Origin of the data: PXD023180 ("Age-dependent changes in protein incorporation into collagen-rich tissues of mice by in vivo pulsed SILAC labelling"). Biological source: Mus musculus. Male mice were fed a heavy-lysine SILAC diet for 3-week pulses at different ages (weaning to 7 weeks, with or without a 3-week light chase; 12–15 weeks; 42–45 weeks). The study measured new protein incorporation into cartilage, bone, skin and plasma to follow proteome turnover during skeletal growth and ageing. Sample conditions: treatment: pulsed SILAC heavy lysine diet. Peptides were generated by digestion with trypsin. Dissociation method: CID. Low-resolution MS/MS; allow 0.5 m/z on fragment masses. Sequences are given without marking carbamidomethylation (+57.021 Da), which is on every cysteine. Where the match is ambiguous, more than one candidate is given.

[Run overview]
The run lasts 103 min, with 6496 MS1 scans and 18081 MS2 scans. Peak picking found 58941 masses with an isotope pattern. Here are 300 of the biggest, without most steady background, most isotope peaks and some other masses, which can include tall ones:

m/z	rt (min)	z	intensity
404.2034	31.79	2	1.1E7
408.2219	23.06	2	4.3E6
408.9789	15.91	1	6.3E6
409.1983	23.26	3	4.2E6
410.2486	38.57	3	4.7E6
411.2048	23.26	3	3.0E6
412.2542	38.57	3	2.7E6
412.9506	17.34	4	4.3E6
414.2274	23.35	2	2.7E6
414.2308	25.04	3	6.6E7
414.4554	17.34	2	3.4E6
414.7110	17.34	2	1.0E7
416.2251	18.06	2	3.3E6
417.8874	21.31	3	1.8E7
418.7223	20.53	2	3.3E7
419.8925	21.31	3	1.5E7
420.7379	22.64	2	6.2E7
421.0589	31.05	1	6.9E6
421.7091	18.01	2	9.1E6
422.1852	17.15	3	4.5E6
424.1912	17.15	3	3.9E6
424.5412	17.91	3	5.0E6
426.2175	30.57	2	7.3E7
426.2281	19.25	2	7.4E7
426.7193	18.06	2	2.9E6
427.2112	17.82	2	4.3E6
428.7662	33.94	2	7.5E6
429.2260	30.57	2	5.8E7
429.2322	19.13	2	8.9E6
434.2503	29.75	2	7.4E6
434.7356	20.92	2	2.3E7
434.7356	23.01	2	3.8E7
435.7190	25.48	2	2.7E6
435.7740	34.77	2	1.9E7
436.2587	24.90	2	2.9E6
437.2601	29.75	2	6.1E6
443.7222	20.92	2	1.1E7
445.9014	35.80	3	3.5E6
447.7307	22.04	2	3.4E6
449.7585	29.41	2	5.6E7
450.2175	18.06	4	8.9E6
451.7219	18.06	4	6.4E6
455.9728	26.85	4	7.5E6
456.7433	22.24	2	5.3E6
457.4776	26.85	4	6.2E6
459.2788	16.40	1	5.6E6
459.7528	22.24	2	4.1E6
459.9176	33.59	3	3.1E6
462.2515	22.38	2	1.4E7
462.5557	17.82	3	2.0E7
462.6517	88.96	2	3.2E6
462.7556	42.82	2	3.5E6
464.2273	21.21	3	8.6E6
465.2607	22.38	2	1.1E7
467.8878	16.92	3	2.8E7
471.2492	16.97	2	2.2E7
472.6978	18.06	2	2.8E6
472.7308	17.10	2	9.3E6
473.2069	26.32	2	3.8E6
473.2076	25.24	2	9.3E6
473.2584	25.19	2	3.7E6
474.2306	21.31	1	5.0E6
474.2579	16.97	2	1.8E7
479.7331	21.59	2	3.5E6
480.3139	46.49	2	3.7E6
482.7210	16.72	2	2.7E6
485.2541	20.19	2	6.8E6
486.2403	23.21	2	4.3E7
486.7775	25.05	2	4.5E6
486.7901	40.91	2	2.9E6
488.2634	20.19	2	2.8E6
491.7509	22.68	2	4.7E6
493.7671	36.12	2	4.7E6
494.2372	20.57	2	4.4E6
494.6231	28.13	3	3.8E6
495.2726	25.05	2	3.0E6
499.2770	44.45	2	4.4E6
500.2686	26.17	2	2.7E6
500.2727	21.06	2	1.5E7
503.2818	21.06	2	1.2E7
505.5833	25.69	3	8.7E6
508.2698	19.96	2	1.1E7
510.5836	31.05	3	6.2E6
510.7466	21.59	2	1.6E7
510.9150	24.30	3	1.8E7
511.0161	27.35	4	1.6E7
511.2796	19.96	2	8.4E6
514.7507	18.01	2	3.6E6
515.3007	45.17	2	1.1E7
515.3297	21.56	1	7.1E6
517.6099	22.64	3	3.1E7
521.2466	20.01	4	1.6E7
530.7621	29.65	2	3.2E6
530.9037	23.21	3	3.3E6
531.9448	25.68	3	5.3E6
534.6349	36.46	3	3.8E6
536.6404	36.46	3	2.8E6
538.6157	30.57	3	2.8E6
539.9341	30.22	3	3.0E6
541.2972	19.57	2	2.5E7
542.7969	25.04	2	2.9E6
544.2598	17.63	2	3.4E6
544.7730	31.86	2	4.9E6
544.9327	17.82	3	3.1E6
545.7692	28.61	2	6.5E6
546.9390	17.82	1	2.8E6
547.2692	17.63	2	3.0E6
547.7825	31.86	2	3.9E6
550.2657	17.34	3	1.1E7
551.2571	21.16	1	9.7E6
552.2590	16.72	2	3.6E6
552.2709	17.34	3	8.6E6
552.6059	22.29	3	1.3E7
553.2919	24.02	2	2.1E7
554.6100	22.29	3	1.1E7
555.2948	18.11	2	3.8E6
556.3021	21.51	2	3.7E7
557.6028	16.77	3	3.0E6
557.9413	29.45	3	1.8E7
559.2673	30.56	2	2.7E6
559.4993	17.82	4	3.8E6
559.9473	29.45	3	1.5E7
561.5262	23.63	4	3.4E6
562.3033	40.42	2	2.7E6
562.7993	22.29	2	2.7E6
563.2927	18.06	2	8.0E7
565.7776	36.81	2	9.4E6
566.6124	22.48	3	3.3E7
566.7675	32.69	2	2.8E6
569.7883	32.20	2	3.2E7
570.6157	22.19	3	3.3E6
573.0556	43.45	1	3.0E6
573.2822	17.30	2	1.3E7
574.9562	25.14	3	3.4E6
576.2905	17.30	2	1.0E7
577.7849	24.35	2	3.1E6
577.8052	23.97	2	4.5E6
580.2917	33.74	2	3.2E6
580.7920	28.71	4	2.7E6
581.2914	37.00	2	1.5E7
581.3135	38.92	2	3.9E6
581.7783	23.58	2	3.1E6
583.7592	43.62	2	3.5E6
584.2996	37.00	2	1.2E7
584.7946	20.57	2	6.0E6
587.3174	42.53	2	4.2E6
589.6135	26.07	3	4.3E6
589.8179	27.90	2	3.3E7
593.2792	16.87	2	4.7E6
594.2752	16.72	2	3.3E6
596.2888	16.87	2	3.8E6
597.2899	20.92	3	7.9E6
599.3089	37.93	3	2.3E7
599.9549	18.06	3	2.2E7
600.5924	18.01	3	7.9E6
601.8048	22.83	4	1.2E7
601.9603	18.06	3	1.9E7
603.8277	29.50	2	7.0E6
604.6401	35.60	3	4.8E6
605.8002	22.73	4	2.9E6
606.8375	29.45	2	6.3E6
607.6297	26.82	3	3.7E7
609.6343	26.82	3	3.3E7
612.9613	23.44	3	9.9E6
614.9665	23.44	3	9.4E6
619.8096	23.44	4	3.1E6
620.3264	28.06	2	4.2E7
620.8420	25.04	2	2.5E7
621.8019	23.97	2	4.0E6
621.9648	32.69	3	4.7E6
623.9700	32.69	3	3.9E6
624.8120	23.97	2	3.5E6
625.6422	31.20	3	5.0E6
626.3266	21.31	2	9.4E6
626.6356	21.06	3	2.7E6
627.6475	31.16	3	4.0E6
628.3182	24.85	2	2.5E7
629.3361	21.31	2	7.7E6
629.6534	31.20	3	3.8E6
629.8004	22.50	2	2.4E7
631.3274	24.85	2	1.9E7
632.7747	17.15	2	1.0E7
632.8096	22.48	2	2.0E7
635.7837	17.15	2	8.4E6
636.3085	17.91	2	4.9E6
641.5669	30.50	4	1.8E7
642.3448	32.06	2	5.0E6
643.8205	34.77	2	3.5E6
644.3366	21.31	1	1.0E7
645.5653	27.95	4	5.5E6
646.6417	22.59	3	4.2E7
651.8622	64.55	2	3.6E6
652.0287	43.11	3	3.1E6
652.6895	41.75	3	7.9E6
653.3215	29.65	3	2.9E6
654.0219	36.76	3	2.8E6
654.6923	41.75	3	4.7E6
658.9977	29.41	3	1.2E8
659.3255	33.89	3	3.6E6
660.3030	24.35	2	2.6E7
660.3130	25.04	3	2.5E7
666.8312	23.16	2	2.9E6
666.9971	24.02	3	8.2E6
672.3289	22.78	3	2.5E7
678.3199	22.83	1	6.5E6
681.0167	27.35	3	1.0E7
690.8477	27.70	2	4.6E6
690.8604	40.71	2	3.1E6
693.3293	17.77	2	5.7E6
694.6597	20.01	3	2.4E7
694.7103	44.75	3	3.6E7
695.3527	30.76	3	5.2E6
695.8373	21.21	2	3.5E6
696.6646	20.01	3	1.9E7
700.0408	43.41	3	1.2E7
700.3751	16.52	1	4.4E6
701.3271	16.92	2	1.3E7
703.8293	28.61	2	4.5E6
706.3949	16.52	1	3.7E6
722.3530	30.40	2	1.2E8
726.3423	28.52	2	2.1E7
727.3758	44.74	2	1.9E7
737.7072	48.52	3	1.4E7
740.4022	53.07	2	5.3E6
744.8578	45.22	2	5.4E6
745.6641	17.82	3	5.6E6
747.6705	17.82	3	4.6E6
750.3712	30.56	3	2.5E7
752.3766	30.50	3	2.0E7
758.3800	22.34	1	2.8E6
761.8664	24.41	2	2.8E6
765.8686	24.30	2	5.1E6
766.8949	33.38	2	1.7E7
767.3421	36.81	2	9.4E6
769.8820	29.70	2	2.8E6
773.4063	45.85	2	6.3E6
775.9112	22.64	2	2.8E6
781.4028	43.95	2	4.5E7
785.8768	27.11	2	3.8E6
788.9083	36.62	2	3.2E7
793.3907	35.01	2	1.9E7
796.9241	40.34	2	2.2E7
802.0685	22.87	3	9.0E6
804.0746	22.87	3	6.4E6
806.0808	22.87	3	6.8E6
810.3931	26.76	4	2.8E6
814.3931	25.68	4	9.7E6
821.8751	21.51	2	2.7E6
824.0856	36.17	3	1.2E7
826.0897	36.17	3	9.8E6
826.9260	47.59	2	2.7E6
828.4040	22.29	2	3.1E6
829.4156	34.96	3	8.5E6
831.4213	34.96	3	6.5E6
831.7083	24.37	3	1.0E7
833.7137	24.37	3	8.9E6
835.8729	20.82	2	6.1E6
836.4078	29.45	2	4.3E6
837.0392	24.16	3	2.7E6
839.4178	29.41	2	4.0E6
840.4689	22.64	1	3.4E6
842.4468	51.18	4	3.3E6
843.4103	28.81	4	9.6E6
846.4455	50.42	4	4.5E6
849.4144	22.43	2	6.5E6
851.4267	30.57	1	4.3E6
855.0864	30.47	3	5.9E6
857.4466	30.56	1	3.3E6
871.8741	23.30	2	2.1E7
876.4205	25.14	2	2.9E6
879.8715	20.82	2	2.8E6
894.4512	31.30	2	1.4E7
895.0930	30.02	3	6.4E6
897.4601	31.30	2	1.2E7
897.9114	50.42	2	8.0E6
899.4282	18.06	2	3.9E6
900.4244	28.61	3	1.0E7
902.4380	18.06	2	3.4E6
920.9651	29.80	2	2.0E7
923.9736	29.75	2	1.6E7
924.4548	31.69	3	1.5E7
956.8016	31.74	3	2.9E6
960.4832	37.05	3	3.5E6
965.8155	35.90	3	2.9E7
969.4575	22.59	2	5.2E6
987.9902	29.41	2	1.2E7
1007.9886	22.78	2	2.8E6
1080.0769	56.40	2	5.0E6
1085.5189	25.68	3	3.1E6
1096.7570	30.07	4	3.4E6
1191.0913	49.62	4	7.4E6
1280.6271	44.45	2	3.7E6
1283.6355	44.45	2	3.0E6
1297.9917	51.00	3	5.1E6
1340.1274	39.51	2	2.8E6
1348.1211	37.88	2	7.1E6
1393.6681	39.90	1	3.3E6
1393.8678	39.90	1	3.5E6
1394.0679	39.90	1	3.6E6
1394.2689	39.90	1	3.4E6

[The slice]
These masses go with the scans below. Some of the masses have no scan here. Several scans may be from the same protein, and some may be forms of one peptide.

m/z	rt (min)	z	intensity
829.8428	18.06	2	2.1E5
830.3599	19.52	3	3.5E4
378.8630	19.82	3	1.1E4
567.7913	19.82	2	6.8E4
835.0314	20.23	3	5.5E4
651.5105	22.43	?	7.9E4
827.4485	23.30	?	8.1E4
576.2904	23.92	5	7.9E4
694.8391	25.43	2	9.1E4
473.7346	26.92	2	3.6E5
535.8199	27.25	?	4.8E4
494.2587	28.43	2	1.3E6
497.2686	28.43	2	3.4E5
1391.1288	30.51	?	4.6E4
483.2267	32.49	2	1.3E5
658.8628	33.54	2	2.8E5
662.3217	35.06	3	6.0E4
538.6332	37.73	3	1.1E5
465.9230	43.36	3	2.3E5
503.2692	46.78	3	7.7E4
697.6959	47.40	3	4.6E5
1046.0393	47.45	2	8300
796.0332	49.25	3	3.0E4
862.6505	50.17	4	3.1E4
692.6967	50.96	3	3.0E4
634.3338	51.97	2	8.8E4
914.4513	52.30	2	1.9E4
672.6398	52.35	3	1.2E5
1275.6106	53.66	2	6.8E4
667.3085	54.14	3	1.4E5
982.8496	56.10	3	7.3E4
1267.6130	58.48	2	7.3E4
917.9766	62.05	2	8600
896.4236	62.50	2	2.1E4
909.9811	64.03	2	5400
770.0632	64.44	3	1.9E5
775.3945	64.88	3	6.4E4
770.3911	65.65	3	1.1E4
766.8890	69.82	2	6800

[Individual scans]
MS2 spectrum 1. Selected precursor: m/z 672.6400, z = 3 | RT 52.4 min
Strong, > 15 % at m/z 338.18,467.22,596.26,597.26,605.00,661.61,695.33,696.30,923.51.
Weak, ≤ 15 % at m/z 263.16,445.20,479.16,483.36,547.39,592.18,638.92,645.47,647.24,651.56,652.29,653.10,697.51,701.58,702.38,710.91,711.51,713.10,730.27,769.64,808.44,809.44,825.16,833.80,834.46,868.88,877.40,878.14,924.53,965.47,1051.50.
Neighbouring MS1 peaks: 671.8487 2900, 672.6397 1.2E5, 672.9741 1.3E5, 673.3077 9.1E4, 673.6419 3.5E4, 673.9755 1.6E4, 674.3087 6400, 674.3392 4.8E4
ID: M(+15.99)DSELKNMQDLVEEYR (firm, 99%)
Protein: Keratin, type II cytoskeletal 1 (Krt1, P04104) (or a close relative)
Assignments:
b2	263.16
y2	338.18
y3	467.22
b4	479.16
b8++	483.36
b9++	547.39
b5 or y9++	592.18
y4	596.26
y4 M+1	597.26
b10++	605.00
b11-H2O++	652.29
b11++	661.61
y5	695.33
y5 M+1	696.30
b12++	710.91
y11++	713.10
y12++	769.64
y6	808.44
y6 M+1	809.44
y13++	833.80
b7	834.46
y14-NH3++ or y14-H2O++	868.88
y14++	877.40
y7	923.51
y7 M+1	924.53
b8	965.47
y8	1051.50

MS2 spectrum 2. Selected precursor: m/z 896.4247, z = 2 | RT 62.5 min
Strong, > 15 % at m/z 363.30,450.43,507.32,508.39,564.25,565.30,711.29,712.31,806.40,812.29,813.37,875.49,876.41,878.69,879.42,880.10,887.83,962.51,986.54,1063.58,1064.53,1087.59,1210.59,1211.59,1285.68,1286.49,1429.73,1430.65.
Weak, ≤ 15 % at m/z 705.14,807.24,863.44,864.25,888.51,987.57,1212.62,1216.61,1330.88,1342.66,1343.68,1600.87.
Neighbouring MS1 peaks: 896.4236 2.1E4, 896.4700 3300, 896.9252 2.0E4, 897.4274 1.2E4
ID: (+43.01)-ATTFLQTSSTFGGSSTR (good, 85%) or something unlisted (speculative, 15%)
Protein: Keratin, type I cytoskeletal 15 (Krt15, Q61414) (or a close relative)
Assignments:
y3	363.30
y4 or y9++	450.43
y5	507.32
y5 M+1	508.39
y6	564.25
y6 M+1	565.30
b6	705.14
y7	711.29
y7 M+1	712.31
b7	806.40
b7 M+1	807.24
y8	812.29
y8 M+1	813.37
b8-H2O	875.49
b8-H2O M+1	876.41
precursor-H2O++	887.83
b9-H2O	962.51
y10	986.54
y10 M+1	987.57
b10-H2O	1063.58
y11	1087.59
b11-H2O	1210.59
b11-H2O M+1	1211.59
b12	1285.68
b12 M+1	1286.49
b13	1342.66
b13 M+1	1343.68
b14	1429.73
b14 M+1	1430.65
b16-NH3	1600.87

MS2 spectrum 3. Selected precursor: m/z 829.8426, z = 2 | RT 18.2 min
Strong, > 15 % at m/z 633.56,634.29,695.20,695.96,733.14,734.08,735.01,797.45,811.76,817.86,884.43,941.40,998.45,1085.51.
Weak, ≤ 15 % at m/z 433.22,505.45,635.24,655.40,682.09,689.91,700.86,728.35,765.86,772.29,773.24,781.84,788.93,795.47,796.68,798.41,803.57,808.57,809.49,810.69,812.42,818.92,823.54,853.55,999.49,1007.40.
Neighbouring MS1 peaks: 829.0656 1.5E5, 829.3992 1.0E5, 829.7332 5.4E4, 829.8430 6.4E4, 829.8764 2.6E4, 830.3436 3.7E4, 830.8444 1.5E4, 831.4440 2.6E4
ID: GGSGGGGGSSGGSYGGSSGGGR (good, 90%)
Protein: Keratin, type II cytoskeletal 1 (Krt1, P04104) (or a close relative)
Assignments:
y5	433.22
y8	634.29
y8 M+1	635.24
y18++	700.86
y9	797.45
y9 M+1	798.41
y10	884.43
y11	941.40
y12	998.45
y12 M+1	999.49
b14-H2O	1007.40
y13	1085.51

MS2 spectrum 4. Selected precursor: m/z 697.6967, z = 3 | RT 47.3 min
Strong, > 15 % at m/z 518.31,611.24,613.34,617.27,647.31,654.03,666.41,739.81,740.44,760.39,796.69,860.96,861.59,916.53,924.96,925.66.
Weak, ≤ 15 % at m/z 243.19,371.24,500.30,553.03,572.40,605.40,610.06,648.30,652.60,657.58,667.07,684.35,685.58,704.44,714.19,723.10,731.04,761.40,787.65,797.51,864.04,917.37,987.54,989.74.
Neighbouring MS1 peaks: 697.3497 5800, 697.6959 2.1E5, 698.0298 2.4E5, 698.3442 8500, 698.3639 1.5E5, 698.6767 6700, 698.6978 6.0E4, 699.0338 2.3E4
ID: LEQEIATYRNLLEGQDAK (firm, 99%)
Protein: Keratin, type I cytoskeletal 15 (Krt15, Q61414) (or a close relative)
Assignments:
b2	243.19
b3	371.24
b4	500.30
y5	518.31
b9++	553.03
y10++	572.40
b10++	610.06
b5	613.34
y16+++	617.27
y6	647.31
y6 M+1	648.30
y11++	654.03
b11-H2O++	657.58
b11++ or b6-H2O	666.41
b6	684.35
y12++	704.44
b12++	723.10
y13-H2O++	731.04
y13++	739.81
y7	760.39
y7 M+1	761.40
b13++ or y14-H2O++	787.65
y14++	796.69
y15++	860.96
y16++	924.96
y9	987.54
y17++	989.74

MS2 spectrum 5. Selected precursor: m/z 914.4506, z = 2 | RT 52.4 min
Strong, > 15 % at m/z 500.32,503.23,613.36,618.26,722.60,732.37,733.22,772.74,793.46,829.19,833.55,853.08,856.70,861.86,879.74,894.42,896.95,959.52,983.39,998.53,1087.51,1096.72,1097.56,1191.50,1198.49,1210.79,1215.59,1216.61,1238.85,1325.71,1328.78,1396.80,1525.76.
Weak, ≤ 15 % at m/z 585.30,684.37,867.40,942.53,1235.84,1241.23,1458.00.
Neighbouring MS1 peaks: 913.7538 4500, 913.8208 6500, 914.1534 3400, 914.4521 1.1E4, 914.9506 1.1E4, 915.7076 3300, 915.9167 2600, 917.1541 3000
ID: (+43.01)-QISQIQQNINDAEQR (good, 90%)
Protein: Keratin, type II cytoskeletal 1 (Krt1, P04104) (or a close relative)
Assignments:
b4	500.32
y4	503.23
a5	585.30
b5	613.36
y5	618.26
y6	732.37
y6 M+1	733.22
y13++	772.74
y14++	829.19
y8-NH3	942.53
y8	959.52
b8	983.39
y9	1087.51
b9	1096.72
b9 M+1	1097.56
y10-NH3	1198.49
b10	1210.79
y10	1215.59
y10 M+1	1216.61
b11	1325.71
y11	1328.78
b12	1396.80
b13	1525.76

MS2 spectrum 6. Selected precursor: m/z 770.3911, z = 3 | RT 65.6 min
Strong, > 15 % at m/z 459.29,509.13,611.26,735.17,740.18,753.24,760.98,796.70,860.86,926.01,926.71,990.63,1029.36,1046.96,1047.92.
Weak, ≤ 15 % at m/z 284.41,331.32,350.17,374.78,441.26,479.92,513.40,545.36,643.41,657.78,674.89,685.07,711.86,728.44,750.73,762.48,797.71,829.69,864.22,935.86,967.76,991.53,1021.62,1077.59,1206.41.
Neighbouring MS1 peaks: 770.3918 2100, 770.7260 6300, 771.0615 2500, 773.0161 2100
ID: TDLEMQIEQ(+0.98)LNEELAYLKK (tentative, 45%) or TDLEMQIEQLN(+0.98)EELAYLKK (tentative, 40%) or TDLEMQ(+0.98)IEQLNEELAYLKK (speculative, 10%)
Protein: Keratin, type I cytoskeletal 15 (Krt15, Q61414) (or a close relative)
Assignments, assuming the first:
b4-H2O	441.26
b4	459.29
b9++ or y9-H2O++	545.36
y10++	611.26
y12++	740.18
y13++	796.70
y14++	860.86
y15++	926.01
y16++	990.63
y17++	1046.96

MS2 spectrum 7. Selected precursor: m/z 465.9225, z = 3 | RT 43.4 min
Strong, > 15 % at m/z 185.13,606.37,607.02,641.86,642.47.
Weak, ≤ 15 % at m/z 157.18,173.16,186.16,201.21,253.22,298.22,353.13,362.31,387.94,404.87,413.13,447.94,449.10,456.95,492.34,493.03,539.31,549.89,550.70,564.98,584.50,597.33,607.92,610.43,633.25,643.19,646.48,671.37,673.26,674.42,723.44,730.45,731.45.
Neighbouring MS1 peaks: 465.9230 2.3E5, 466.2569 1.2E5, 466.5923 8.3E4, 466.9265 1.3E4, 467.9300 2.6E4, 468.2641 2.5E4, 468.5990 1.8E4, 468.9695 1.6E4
ID: LALDMEIATYKK (firm, 99%)
Protein: Keratin, type II cytoskeletal 1 (Krt1, P04104) (or a close relative)
Assignments:
a2	157.18
b2	185.13
y8++	492.34
y4	539.31
y9++	549.89
y10++	606.37
y5	610.43
y11++	641.86

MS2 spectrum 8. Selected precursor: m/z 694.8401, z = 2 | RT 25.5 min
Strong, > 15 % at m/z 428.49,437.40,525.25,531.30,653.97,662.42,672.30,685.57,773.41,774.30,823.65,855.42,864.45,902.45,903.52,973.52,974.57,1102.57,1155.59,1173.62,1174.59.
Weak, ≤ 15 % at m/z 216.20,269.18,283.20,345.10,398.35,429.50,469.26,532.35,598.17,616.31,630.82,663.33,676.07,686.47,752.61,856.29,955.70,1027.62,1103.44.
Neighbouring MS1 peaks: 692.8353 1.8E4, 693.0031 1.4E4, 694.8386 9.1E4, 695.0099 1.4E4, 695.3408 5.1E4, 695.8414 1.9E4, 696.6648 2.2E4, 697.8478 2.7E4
ID: SKAEAETFYQSK (firm, 99%)
Protein: Keratin, type II cytoskeletal 1 (Krt1, P04104) (or a close relative)
Assignments:
b2	216.20
b3-H2O	269.18
b4-H2O	398.35
b5-H2O	469.26
y4	525.25
b6	616.31
y5	672.30
y6	773.41
y6 M+1	774.30
b8	864.45
y7	902.45
y7 M+1	903.52
y8	973.52
y8 M+1	974.57
b9	1027.62
y9	1102.57
y9 M+1	1103.44
b10	1155.59
y10	1173.62
y10 M+1	1174.59

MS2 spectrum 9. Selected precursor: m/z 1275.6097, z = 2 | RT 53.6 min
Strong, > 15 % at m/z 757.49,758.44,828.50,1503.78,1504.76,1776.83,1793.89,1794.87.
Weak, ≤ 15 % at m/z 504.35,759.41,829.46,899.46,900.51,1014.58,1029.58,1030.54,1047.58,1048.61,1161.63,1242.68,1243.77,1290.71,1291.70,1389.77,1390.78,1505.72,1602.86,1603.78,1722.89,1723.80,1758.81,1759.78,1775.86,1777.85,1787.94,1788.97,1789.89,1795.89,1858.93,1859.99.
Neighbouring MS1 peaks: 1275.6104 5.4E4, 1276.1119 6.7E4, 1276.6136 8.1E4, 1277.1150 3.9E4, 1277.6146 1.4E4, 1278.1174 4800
ID: EFSSQLAGQVNVEM(+15.99)DAAPGVDLTR (firm, 99%)
Protein: Keratin, type I cytoskeletal 15 (Krt15, Q61414) (or a close relative)
Assignments:
y4	504.35
y7	757.49
y7 M+1	758.44
y8	828.50
y8 M+1	829.46
y9	899.46
y9 M+1	900.51
y10	1014.58
b10-H2O	1029.58
b10	1047.58
b10 M+1	1048.61
b12-H2O	1242.68
y12	1290.71
y12 M+1	1291.70
y14	1503.78
y14 M+1	1504.76
y15	1602.86
y15 M+1	1603.78
b16	1722.89
b16 M+1	1723.80
b17-H2O	1775.86
b17-NH3	1776.83
b17-NH3 M+1	1777.85
y17	1787.94
y17 M+1	1788.97
b17	1793.89
b17 M+1	1794.87
y18	1858.93
y18 M+1	1859.99

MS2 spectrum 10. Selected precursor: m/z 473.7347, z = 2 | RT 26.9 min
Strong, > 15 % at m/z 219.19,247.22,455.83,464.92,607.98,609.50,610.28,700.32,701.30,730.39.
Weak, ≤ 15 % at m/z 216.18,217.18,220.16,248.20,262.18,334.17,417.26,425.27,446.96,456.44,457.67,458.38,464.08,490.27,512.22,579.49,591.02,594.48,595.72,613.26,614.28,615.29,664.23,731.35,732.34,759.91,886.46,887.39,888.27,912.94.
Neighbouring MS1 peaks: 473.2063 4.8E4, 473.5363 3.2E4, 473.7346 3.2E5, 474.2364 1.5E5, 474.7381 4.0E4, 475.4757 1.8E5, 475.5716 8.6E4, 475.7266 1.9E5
ID: FVSTSYSR (firm, 99%)
Protein: Keratin, type II cytoskeletal 1 (Krt1, P04104) (or a close relative)
Assignments:
a2	219.19
b2	247.22
y2	262.18
b3	334.17
b4-H2O	417.26
y3	425.27
precursor-H2O++	464.92
y4	512.22
y5	613.26
y5 M+1	614.28
y6	700.32
y6 M+1	701.30

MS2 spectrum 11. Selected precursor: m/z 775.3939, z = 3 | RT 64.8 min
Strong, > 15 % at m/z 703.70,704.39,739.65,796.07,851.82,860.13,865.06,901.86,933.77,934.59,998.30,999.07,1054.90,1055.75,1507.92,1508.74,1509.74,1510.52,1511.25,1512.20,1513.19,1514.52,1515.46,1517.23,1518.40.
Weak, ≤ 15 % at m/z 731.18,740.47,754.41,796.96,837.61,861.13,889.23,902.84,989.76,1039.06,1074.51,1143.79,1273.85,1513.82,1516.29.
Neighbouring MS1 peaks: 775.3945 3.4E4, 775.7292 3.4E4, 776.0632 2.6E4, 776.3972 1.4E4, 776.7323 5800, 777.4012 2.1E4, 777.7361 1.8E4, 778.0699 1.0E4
ID: TDLEM(+15.99)QIEQLNEELAYLKK (good, 90%)
Protein: Keratin, type I cytoskeletal 15 (Krt15, Q61414) (or a close relative)
Assignments:
y17+++	703.70
b12++ or y12-NH3++	731.18
y12++	739.65
y13++	796.07
b14++	851.82
y14++	860.13
y15++	933.77
y16++	998.30
y17++	1054.90

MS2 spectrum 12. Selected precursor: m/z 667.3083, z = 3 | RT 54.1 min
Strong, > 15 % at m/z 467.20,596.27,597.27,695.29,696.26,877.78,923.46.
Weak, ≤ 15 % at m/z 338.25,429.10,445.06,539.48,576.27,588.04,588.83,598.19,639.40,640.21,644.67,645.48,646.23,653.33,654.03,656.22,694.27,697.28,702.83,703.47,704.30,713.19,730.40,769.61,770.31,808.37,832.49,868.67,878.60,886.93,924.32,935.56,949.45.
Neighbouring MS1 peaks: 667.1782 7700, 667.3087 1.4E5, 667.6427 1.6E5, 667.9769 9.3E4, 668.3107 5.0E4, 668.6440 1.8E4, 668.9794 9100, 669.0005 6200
Against scan 1, this peptide measures about 16.00 Da lighter. Recurring here: scan 1's y2, y3, y4, y5, y6, y7, y12++ and y14++. Moved by the same mass, divided by the ion's charge: that scan's b8 to 949.45, b11++ to 653.33, b12++ to 702.83.
ID: MDSELKNMQDLVEEYR (firm, 99%)
Protein: Keratin, type II cytoskeletal 1 (Krt1, P04104) (or a close relative)
Assignments:
y2	338.25
b4-H2O	445.06
y3	467.20
b5	576.27
y4	596.27
y4 M+1	597.27
b11++	653.33
b12-NH3++ or b12-H2O++	694.27
y5	695.29
y5 M+1	696.26
b12++	702.83
b6	704.30
y12++	769.61
y6	808.37
y14++	877.78
y7	923.46
y7 M+1	924.32
b8	949.45

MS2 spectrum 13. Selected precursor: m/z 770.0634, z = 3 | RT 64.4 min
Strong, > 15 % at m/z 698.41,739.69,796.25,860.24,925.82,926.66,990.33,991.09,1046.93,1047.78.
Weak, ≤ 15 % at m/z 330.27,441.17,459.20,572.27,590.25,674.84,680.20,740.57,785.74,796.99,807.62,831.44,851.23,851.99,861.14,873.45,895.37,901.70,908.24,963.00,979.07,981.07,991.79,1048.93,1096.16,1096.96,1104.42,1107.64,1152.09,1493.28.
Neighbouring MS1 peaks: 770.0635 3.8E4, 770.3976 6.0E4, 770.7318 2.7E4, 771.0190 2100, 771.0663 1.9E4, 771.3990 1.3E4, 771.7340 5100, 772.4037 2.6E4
Compared with scan 11, this peptide measures about 15.99 Da lighter. Shared peaks include that scan's y12++, y13++ and y14++. Moved by the same mass, divided by the ion's charge: that scan's y15++ to 925.82, y16++ to 990.33, y17++ to 1046.93, y17+++ to 698.41.
ID: TDLEMQIEQLNEELAYLKK (firm, 99%)
Protein: Keratin, type I cytoskeletal 15 (Krt15, Q61414) (or a close relative)
Assignments:
b3	330.27
b4-H2O	441.17
b4	459.20
b5-H2O	572.27
b5	590.25
y11++	674.84
y17+++	698.41
y12++	739.69
y13++	796.25
b7	831.44
y14++	860.24
y15++	925.82
y16-H2O++	981.07
y16++	990.33
y17++	1046.93
y18++	1104.42
y9	1107.64

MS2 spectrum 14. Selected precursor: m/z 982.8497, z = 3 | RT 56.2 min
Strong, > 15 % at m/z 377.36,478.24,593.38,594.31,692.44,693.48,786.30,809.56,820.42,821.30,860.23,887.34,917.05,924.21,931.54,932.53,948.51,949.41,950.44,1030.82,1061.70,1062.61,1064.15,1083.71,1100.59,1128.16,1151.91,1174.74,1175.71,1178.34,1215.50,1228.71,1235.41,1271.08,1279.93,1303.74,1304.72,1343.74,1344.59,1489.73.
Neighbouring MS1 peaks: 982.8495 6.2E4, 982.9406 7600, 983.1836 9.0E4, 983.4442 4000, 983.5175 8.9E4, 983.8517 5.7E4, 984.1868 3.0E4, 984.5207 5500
ID: FLEQQNQVLQTKWELLQQVDTTTR (firm, 99%)
Protein: Keratin, type II cytoskeletal 1 (Krt1, P04104) (or a close relative)
Assignments:
y3	377.36
y4	478.24
y5	593.38
y5 M+1	594.31
y6	692.44
y6 M+1	693.48
y13++	809.56
y7	820.42
y7 M+1	821.30
y14++	860.23
b14++	887.34
y15++	924.21
y8-NH3	931.54
y8-NH3 M+1	932.53
y8	948.51
y8 M+1	949.41
y9	1061.70
y9 M+1	1062.61
b17++	1064.15
b9-NH3	1083.71
b9	1100.59
b18++	1128.16
y10	1174.74
y10 M+1	1175.71
y20++	1215.50
b10	1228.71
b20++	1235.41
y11	1303.74
y11 M+1	1304.72
y22++	1343.74
y12	1489.73

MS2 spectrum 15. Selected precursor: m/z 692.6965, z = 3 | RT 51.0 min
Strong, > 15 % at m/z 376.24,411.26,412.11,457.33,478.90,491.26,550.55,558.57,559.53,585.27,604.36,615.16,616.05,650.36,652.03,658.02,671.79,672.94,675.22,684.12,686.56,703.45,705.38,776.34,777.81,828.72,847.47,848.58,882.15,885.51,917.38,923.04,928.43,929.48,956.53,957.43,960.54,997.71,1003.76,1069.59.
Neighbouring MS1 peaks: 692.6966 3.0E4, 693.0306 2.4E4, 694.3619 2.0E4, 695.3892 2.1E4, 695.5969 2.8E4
ID: TMEEIRDKILAATIDNSR (good, 90%)
Protein: Keratin, type I cytoskeletal 15 (Krt15, Q61414) (or a close relative)
Assignments:
y3	376.24
y4 or b4	491.26
y5	604.36
b12++	686.56
y6	705.38
y7	776.34
y8	847.47
y8 M+1	848.58
y9	960.54

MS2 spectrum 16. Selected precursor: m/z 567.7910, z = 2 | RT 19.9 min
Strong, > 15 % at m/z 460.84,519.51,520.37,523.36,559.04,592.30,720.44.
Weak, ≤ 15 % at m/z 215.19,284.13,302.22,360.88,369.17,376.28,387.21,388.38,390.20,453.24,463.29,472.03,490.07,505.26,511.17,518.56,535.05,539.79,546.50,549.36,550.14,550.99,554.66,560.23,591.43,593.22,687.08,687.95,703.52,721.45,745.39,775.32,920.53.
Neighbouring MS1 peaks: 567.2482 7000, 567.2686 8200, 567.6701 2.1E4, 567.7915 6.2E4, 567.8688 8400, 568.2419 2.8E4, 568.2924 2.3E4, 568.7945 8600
ID: VDSLKSDQSR (firm, 99%)
Protein: Keratin, type II cytoskeletal 1 (Krt1, P04104) (or a close relative)
Assignments:
b2	215.19
b3-H2O	284.13
b3	302.22
y6++	360.88
a4	387.21
y3	390.20
y8++	460.84
y4	505.26
precursor-H2O++	559.04
y5	592.30
y5 M+1	593.22
y6	720.44
y6 M+1	721.45
b7	745.39
y8	920.53

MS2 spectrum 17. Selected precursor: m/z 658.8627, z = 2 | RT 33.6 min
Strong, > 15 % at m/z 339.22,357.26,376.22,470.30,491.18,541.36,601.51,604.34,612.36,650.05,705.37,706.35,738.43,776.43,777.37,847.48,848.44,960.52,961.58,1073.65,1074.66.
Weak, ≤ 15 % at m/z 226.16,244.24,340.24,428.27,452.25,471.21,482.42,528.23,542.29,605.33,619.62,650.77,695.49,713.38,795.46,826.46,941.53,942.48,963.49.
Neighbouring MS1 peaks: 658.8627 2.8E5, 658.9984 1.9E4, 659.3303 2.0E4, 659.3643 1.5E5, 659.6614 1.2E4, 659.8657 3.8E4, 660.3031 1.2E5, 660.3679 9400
Compared with scan 15, the neutral mass is about 759.36 Da lighter. The peaks in common include that scan's y3, y5, y6, y7, y8 and y9.
ID: DKILAATIDNSR (firm, 99%)
Protein: Keratin, type I cytoskeletal 15 (Krt15, Q61414) (or a close relative)
Assignments:
b2-H2O	226.16
b2	244.24
b3-H2O	339.22
b3	357.26
y3	376.22
b4-H2O	452.25
b4	470.30
b4 M+1	471.21
y4	491.18
b5	541.36
b5 M+1	542.29
y11++	601.51
y5	604.34
y5 M+1	605.33
b6	612.36
precursor-H2O++	650.05
b7-H2O	695.49
y6	705.37
y6 M+1	706.35
b7	713.38
y7	776.43
y7 M+1	777.37
b8	826.46
y8	847.48
y8 M+1	848.44
b9	941.53
y9	960.52
y9 M+1	961.58
y10	1073.65
y10 M+1	1074.66

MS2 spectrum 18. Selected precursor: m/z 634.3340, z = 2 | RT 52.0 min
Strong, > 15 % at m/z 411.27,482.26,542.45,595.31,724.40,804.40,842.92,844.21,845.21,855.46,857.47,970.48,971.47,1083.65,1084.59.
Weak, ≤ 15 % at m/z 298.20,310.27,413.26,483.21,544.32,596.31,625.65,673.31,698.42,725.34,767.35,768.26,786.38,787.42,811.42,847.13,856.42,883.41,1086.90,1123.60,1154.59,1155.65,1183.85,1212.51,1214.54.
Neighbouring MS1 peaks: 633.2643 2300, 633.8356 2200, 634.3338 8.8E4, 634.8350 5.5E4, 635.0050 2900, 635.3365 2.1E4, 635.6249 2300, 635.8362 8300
Relative to scan 7, the neutral mass is about 128.09 Da lighter. Moved by the same mass, divided by the ion's charge: that scan's y4 to 411.27 (y3 here), y5 to 482.26 (y4 here), y10++ to 542.45 (y9++ here).
ID: LALDMEIATYK (firm, 99%)
Protein: Keratin, type II cytoskeletal 1 (Krt1, P04104) (or a close relative)
Assignments:
b3	298.20
y2	310.27
y3	411.27
b4	413.26
y4	482.26
y4 M+1	483.21
y9++	542.45
b5	544.32
y5	595.31
y5 M+1	596.31
b6	673.31
y6	724.40
y6 M+1	725.34
b7	786.38
b7 M+1	787.42
y7	855.46
y7 M+1	856.42
b8	857.47
y8	970.48
y8 M+1	971.47
y9	1083.65
y9 M+1	1084.59
y10	1154.59

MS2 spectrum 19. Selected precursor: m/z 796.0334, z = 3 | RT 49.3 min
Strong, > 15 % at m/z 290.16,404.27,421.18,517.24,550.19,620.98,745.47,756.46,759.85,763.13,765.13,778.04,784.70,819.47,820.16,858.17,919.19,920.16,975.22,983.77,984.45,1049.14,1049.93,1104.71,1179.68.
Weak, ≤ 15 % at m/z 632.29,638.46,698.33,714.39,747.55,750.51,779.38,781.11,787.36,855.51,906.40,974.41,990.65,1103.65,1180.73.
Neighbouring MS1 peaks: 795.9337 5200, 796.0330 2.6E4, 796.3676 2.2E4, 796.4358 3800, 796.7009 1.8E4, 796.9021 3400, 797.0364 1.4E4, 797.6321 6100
ID: CEMEAQNQEYNMLLDIKTR (firm, 99%)
Protein: Keratin, type I cytoskeletal 15 (Krt15, Q61414) (or a close relative)
Assignments:
b2	290.16
y3	404.27
b3	421.18
y4	517.24
b4	550.19
y5	632.29
y11++	698.33
y6	745.47
b12++	765.13
y13++	819.47
y15++	919.19
b8-NH3 or y16-H2O++	974.41
y16++	983.77
y17++	1049.14
y9	1103.65
y18-H2O++	1104.71

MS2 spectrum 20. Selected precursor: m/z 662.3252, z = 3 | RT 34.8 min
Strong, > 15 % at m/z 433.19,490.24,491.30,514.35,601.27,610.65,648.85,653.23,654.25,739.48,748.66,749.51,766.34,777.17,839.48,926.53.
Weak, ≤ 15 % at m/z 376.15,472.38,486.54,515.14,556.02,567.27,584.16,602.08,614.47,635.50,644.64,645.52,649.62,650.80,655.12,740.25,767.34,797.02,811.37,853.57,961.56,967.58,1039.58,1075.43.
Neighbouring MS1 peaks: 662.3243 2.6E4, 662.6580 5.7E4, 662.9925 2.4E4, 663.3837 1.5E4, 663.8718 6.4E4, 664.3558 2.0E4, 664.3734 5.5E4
ID: GASLRAGGGSFGGGSLYGGGGSR (good, 90%)
Protein: Keratin, type I cytoskeletal 15 (Krt15, Q61414) (or a close relative)
Assignments:
y4	376.15
y5	433.19
y6	490.24
y6 M+1	491.30
b14++	567.27
b15-H2O++	601.27
b15++	610.65
y7	653.23
y7 M+1	654.25
b17-H2O++	739.48
b17++	748.66
y8	766.34
y8 M+1	767.34
b18++	777.17
b11	961.56
y11	967.58
b13	1075.43

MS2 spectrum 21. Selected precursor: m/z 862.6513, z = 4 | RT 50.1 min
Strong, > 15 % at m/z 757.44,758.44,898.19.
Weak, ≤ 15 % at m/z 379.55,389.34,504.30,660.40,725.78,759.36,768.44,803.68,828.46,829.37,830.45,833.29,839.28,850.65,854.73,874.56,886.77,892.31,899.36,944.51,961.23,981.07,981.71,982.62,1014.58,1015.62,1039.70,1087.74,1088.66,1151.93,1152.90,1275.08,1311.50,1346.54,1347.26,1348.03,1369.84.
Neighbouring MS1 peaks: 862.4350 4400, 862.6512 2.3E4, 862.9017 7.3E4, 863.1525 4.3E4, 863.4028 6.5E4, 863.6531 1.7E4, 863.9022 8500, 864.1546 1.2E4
Against scan 9, this peptide measures about 897.37 Da heavier. The peaks in common include that scan's y4, y7, y8 and y10.
ID: NHEEEM(+15.99)KEFSSQLAGQVNVEMDAAPGVDLTR (good, 85%) or something unlisted (speculative, 15%)
Protein: Keratin, type I cytoskeletal 15 (Krt15, Q61414) (or a close relative)
Assignments:
y7++	379.55
y3	389.34
y4	504.30
y6	660.40
y7	757.44
y7 M+1	758.44
y8	828.46
b24+++	898.19
b17++	981.07
y10	1014.58
y10 M+1	1015.62
b19++	1087.74
b22++	1275.08
b11-H2O or b24++	1346.54

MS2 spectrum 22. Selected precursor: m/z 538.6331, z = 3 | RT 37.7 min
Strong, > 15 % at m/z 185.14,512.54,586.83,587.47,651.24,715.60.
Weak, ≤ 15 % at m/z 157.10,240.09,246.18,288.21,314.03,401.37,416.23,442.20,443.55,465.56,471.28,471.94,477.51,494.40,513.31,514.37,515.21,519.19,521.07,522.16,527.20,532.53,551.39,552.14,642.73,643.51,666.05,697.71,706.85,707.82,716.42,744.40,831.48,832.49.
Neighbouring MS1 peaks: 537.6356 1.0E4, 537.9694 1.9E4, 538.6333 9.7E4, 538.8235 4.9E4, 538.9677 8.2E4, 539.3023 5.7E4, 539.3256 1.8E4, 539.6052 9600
ID: ALEQANTELEVKIR (firm, 99%)
Protein: Keratin, type I cytoskeletal 15 (Krt15, Q61414) (or a close relative)
Assignments:
b2	185.14
y2	288.21
y3	416.23
b4	442.20
y8++	494.40
y9++	551.39
y10++	586.83
y11++	651.24
y12-NH3++ or y12-H2O++	706.85
y12++	715.60

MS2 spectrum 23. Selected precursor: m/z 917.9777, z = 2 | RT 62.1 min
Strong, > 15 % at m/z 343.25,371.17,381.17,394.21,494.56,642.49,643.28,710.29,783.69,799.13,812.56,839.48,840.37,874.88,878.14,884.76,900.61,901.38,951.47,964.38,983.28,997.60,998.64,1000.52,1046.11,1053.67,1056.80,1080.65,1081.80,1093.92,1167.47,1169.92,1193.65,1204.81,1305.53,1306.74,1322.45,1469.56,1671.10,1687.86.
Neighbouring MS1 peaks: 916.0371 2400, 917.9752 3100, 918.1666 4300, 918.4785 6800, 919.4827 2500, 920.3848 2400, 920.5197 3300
ID: TLQGLEIELQSQ(+0.98)LSM(+15.99)K (fair, 75%) or TIQGLEIELQSQ(+0.98)LSM(+15.99)K (speculative, 15%)
Protein: Keratin, type I cytoskeletal 15 (Krt15, Q61414) (or a close relative)
Assignments, assuming the first:
b3	343.25
y3	381.17
b6	642.49
y6	710.29
y8	951.47
b9	997.60
b9 M+1	998.64
y9	1080.65
y9 M+1	1081.80
y10	1193.65
y11	1322.45

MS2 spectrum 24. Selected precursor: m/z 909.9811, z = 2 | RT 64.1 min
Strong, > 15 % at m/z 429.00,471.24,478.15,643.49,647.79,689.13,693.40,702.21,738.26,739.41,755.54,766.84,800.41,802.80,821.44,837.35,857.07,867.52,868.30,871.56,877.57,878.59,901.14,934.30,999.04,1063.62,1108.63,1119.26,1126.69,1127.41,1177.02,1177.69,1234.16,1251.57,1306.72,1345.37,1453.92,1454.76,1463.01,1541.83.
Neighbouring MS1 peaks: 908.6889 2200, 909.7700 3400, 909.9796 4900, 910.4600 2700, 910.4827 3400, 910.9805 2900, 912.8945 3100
ID: TLQ(+0.98)GLEIELQSQLSMK (speculative, 30%) or TIQ(+0.98)GLEIELQSQLSMK (speculative, 5%) or something unlisted (fair, 65%)
Protein: Keratin, type I cytoskeletal 15 (Krt15, Q61414) (or a close relative), if the peptide is right
Assignments, assuming the first:
y4	478.15
b6	643.49
y6	693.40
y7	821.44
b8-H2O	867.52
precursor-H2O++	901.14
y8	934.30
y9	1063.62
b10-H2O	1108.63
b10	1126.69
y10	1177.02
b14	1541.83

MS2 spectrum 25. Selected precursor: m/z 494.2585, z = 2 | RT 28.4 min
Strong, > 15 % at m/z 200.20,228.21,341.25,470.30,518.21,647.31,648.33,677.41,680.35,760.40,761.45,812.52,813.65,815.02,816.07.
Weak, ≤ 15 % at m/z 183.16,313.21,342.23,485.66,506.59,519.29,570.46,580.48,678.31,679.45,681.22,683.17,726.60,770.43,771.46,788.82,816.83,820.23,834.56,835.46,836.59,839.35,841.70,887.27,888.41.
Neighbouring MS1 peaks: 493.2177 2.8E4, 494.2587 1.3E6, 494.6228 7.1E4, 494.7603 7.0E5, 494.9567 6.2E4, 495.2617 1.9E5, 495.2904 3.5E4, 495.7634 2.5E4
Compared with scan 4, the neutral mass is about 1103.57 Da lighter. The peaks in common include that scan's y5, y6 and y7.
ID: NLLEGQDAK (firm, 99%)
Protein: Keratin, type I cytoskeletal 15 (Krt15, Q61414) (or a close relative)
Assignments:
a2	200.20
b2	228.21
a3	313.21
b3	341.25
b4	470.30
y5	518.21
y5 M+1	519.29
y6	647.31
y6 M+1	648.33
y7	760.40
y7 M+1	761.45
b7	770.43

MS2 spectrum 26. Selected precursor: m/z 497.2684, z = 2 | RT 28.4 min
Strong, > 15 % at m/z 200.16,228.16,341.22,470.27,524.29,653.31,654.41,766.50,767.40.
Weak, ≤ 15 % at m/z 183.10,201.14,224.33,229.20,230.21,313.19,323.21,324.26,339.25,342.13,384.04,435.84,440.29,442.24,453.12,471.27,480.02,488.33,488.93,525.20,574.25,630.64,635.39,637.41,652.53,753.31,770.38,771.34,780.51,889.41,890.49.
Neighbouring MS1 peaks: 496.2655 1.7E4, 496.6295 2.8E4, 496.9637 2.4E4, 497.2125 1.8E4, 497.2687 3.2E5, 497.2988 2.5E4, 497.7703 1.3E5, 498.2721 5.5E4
Relative to scan 25, this peptide measures about 6.02 Da heavier. Recurring here: scan 25's b2, b3, b4 and b7. Shifted by that mass: that scan's y5 to 524.29, y6 to 653.31, y7 to 766.50.
ID: NLLEGQDAK(+6.02) (firm, 99%)
Protein: Keratin, type I cytoskeletal 15 (Krt15, Q61414) (or a close relative)
Assignments:
a2	200.16
y2	224.33
b2	228.16
a3	313.19
b3-H2O	323.21
b3-NH3	324.26
y3	339.25
b3	341.22
y8++	440.29
a4	442.24
b4	470.27
b4 M+1	471.27
precursor-H2O++	488.33
y5	524.29
y5 M+1	525.20
y6-H2O	635.39
b6-H2O	637.41
y6	653.31
y6 M+1	654.41
b7-NH3	753.31
y7	766.50
y7 M+1	767.40
b7	770.38
b7 M+1	771.34

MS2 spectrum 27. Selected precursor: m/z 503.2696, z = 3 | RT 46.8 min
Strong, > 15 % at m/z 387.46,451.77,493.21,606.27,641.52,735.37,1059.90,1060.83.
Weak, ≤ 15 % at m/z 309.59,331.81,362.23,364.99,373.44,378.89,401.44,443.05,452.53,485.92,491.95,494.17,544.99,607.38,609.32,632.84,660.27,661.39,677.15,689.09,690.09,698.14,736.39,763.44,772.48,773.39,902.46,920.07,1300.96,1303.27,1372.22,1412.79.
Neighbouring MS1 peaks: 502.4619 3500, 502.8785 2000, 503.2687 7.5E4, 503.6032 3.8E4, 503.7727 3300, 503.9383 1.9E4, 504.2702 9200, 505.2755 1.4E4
ID: LLRDFQELMNTK (firm, 99%)
Protein: Keratin, type II cytoskeletal 1 (Krt1, P04104) (or a close relative)
Assignments:
y3	362.23
b6++	387.46
b7++	451.77
y4	493.21
y4 M+1	494.17
y5	606.27
y5 M+1	607.38
y10++	641.52
y11++	698.14
y6	735.37
y6 M+1	736.39
b7	902.46

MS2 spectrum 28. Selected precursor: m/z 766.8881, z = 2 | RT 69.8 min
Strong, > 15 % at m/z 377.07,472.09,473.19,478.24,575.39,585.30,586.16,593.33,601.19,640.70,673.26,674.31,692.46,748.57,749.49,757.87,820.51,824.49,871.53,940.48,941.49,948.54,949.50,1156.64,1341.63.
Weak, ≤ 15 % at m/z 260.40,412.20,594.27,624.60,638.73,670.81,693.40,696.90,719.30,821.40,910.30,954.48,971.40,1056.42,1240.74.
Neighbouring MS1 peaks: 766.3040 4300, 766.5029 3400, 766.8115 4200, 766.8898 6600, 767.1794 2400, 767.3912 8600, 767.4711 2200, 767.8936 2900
Relative to scan 14, this peptide measures about 1413.77 Da lighter. Shared peaks include that scan's y3, y4, y5, y6, y7 and y8.
ID: (+43.01)-WELLQQVDTTTR (good, 90%)
Protein: Keratin, type II cytoskeletal 1 (Krt1, P04104) (or a close relative)
Assignments:
y3	377.07
b3	472.09
b3 M+1	473.19
y4	478.24
y5-H2O	575.39
b4	585.30
b4 M+1	586.16
y5	593.33
y5 M+1	594.27
y6	692.46
y6 M+1	693.40
precursor-H2O++	757.87
y7	820.51
y7 M+1	821.40
b6-NH3	824.49
b7	940.48
b7 M+1	941.49
y8	948.54
y8 M+1	949.50
b9	1156.64
b10-NH3	1240.74
b11-NH3	1341.63

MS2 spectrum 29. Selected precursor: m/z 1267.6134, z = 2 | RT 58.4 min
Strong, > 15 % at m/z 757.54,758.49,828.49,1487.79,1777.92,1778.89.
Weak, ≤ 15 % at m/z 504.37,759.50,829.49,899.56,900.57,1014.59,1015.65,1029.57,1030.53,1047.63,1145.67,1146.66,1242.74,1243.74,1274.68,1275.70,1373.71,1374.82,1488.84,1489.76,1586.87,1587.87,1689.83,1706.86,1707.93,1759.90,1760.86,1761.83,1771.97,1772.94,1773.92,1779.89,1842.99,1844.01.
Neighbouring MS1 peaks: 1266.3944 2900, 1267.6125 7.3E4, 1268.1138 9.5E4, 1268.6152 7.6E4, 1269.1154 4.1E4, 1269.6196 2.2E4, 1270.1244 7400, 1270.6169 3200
Relative to scan 9, the neutral mass is about 15.99 Da lighter. Shared peaks include scan 9's b10, y4, y7, y8, y9 and y10. Moved by the same mass: that scan's b16 to 1706.86, b17 to 1777.92, y12 to 1274.68, y14 to 1487.79, y15 to 1586.87.
ID: EFSSQLAGQVNVEMDAAPGVDLTR (firm, 99%)
Protein: Keratin, type I cytoskeletal 15 (Krt15, Q61414) (or a close relative)
Assignments:
y4	504.37
y7	757.54
y7 M+1	758.49
y8	828.49
y8 M+1	829.49
y9	899.56
y9 M+1	900.57
y10	1014.59
y10 M+1	1015.65
b10-H2O	1029.57
b10	1047.63
y11	1145.67
y11 M+1	1146.66
b12-H2O	1242.74
y12	1274.68
y12 M+1	1275.70
y13	1373.71
y13 M+1	1374.82
y14	1487.79
y14 M+1	1488.84
y15	1586.87
y15 M+1	1587.87
b16-NH3	1689.83
b16	1706.86
b16 M+1	1707.93
b17-H2O	1759.90
b17-NH3	1760.86
b17-NH3 M+1	1761.83
y17	1771.97
y17 M+1	1772.94
b17	1777.92
b17 M+1	1778.89
y18	1842.99
y18 M+1	1844.01

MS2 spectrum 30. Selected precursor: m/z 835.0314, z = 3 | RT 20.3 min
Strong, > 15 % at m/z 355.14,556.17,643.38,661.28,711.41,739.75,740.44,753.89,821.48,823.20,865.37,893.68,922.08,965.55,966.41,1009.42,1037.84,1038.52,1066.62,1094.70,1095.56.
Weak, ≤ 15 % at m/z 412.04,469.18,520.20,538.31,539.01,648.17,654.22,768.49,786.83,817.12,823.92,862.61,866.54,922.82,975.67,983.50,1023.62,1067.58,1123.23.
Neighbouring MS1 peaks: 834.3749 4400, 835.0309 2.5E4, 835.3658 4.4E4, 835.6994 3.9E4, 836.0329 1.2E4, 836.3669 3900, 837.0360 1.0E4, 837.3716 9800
ID: GGSGGGGGSSGGSYGGSSGGGR(+14.02)GGSSSGGGGVK (speculative, 30%) or something unlisted (fair, 70%)
Protein: Keratin, type II cytoskeletal 1 (Krt1, P04104) (or a close relative), if the peptide is right
Assignments:
b6-H2O	355.14
b8-H2O	469.18
y13++	539.01
b9-H2O	556.17
b10-H2O	643.38
y8 or b18-H2O++	648.17
b10	661.28
y18++	711.41
y19++	739.75
y20++	821.48
y21++	865.37
y22++	893.68
y23++	922.08
y24++	965.55
y25++	1009.42
y26++	1037.84
y28++	1094.70
y29++	1123.23

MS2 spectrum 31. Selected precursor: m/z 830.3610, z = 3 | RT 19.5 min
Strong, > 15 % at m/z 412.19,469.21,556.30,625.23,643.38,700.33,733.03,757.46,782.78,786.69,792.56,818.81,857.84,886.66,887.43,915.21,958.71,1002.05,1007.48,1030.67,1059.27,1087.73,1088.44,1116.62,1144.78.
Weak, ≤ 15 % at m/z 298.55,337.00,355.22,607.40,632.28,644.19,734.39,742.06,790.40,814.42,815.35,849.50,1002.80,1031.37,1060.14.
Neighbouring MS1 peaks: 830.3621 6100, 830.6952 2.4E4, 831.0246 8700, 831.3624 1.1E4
ID: GGSGGGGGSSGGSYGGSSGGGRGGSSSGGGGVK (good, 90%)
Protein: Keratin, type II cytoskeletal 1 (Krt1, P04104) (or a close relative)
Assignments:
b6-H2O	355.22
b7-H2O	412.19
b8-H2O	469.21
b9-H2O	556.30
y16++	632.28
b10-H2O	643.38
y19++	733.03
y10 or y31+++	792.56
y20++	814.42
y11 or b23++	849.50
y21++	857.84
y22++	886.66
y23++	915.21
y24++	958.71
y25++	1002.05
b14-H2O	1007.48
y26++	1030.67
y27++	1059.27
y28++	1087.73
y30++	1144.78

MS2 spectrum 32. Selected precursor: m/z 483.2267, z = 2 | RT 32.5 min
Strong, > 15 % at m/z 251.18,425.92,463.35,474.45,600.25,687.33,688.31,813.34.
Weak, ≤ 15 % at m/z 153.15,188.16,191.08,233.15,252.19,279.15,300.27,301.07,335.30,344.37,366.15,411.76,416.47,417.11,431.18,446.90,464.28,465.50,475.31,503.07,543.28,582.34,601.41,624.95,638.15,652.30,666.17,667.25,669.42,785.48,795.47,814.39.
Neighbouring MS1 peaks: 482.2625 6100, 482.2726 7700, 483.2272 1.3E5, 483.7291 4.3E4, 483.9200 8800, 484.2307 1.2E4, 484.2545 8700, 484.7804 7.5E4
ID: DYSHYFK(+6.02) (firm, 99%)
Protein: Keratin, type I cytoskeletal 15 (Krt15, Q61414) (or a close relative)
Assignments:
y1	153.15
a2	251.18
b2	279.15
y2	300.27
y5++	344.37
b3	366.15
y6++	425.92
y3	463.35
y3 M+1	464.28
precursor-H2O++	474.45
b4	503.07
y4-H2O	582.34
y4	600.25
y4 M+1	601.41
b5	666.17
b5 M+1	667.25
y5-H2O	669.42
y5	687.33
y5 M+1	688.31
b6-H2O	795.47
b6	813.34
b6 M+1	814.39

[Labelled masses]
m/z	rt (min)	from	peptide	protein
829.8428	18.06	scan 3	GGSGGGGGSSGGSYGGSSGGGR	Krt1 (or a close relative)
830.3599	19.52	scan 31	GGSGGGGGSSGGSYGGSSGGGRGGSSSGGGGVK	Krt1 (or a close relative)
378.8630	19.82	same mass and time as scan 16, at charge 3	VDSLKSDQSR	Krt1 (or a close relative)
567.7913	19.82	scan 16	VDSLKSDQSR	Krt1 (or a close relative)
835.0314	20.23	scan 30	GGSGGGGGSSGGSYGGSSGGGR(+14.02)GGSSSGGGGVK (only a guess)	Krt1 (or a close relative), if the peptide is right
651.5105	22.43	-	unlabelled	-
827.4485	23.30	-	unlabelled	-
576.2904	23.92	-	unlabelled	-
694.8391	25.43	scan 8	SKAEAETFYQSK	Krt1 (or a close relative)
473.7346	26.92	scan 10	FVSTSYSR	Krt1 (or a close relative)
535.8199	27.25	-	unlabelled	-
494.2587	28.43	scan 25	NLLEGQDAK	Krt15 (or a close relative)
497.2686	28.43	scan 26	NLLEGQDAK(+6.02)	Krt15 (or a close relative)
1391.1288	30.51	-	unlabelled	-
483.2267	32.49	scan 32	DYSHYFK(+6.02)	Krt15 (or a close relative)
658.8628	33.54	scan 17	DKILAATIDNSR	Krt15 (or a close relative)
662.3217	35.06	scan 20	GASLRAGGGSFGGGSLYGGGGSR	Krt15 (or a close relative)
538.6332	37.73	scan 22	ALEQANTELEVKIR	Krt15 (or a close relative)
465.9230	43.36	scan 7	LALDMEIATYKK	Krt1 (or a close relative)
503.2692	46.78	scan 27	LLRDFQELMNTK	Krt1 (or a close relative)
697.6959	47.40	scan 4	LEQEIATYRNLLEGQDAK	Krt15 (or a close relative)
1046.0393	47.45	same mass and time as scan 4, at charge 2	LEQEIATYRNLLEGQDAK	Krt15 (or a close relative)
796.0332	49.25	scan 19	CEMEAQNQEYNMLLDIKTR	Krt15 (or a close relative)
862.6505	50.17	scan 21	NHEEEM(+15.99)KEFSSQLAGQVNVEMDAAPGVDLTR	Krt15 (or a close relative)
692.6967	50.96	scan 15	TMEEIRDKILAATIDNSR	Krt15 (or a close relative)
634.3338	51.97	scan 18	LALDMEIATYK	Krt1 (or a close relative)
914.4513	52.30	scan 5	(+43.01)-QISQIQQNINDAEQR	Krt1 (or a close relative)
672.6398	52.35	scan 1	M(+15.99)DSELKNMQDLVEEYR	Krt1 (or a close relative)
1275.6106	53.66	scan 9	EFSSQLAGQVNVEM(+15.99)DAAPGVDLTR	Krt15 (or a close relative)
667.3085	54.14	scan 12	MDSELKNMQDLVEEYR	Krt1 (or a close relative)
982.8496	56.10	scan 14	FLEQQNQVLQTKWELLQQVDTTTR	Krt1 (or a close relative)
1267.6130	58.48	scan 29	EFSSQLAGQVNVEMDAAPGVDLTR	Krt15 (or a close relative)
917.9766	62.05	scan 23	TLQGLEIELQSQ(+0.98)LSM(+15.99)K (I or L uncertain)	Krt15 (or a close relative)
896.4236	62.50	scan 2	(+43.01)-ATTFLQTSSTFGGSSTR	Krt15 (or a close relative)
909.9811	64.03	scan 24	TLQ(+0.98)GLEIELQSQLSMK (only a guess)	Krt15 (or a close relative), if the peptide is right
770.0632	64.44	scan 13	TDLEMQIEQLNEELAYLKK	Krt15 (or a close relative)
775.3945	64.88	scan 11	TDLEM(+15.99)QIEQLNEELAYLKK	Krt15 (or a close relative)
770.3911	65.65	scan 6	TDLEMQIEQ(+0.98)LNEELAYLKK (site uncertain)	Krt15 (or a close relative)
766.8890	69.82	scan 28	(+43.01)-WELLQQVDTTTR	Krt1 (or a close relative)

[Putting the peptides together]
- Scans 1, 3, 5, 7, 8, 10, 12, 14, 16, 18, 27, 28 and 31: 12 peptides of Keratin, type II cytoskeletal 1 (Krt1, P04104). These scans cover residues 208-231, 250-275, 373-384, 426-440, 469-492, 586-618 and 627-634 of its 637 residues. Scan 30 may belong here too.
- Scans 2, 4, 6, 9, 11, 13, 15, 17, 19, 20, 21, 22, 23, 25, 26, 29 and 32: 13 peptides of Keratin, type I cytoskeletal 15 (Krt15, Q61414). These scans cover residues 2-41, 118-131, 145-169, 217-266, 321-336 and 373-409 of its 452 residues. 1 of the peptides could also come from a close relative. Scan 24 may belong here too.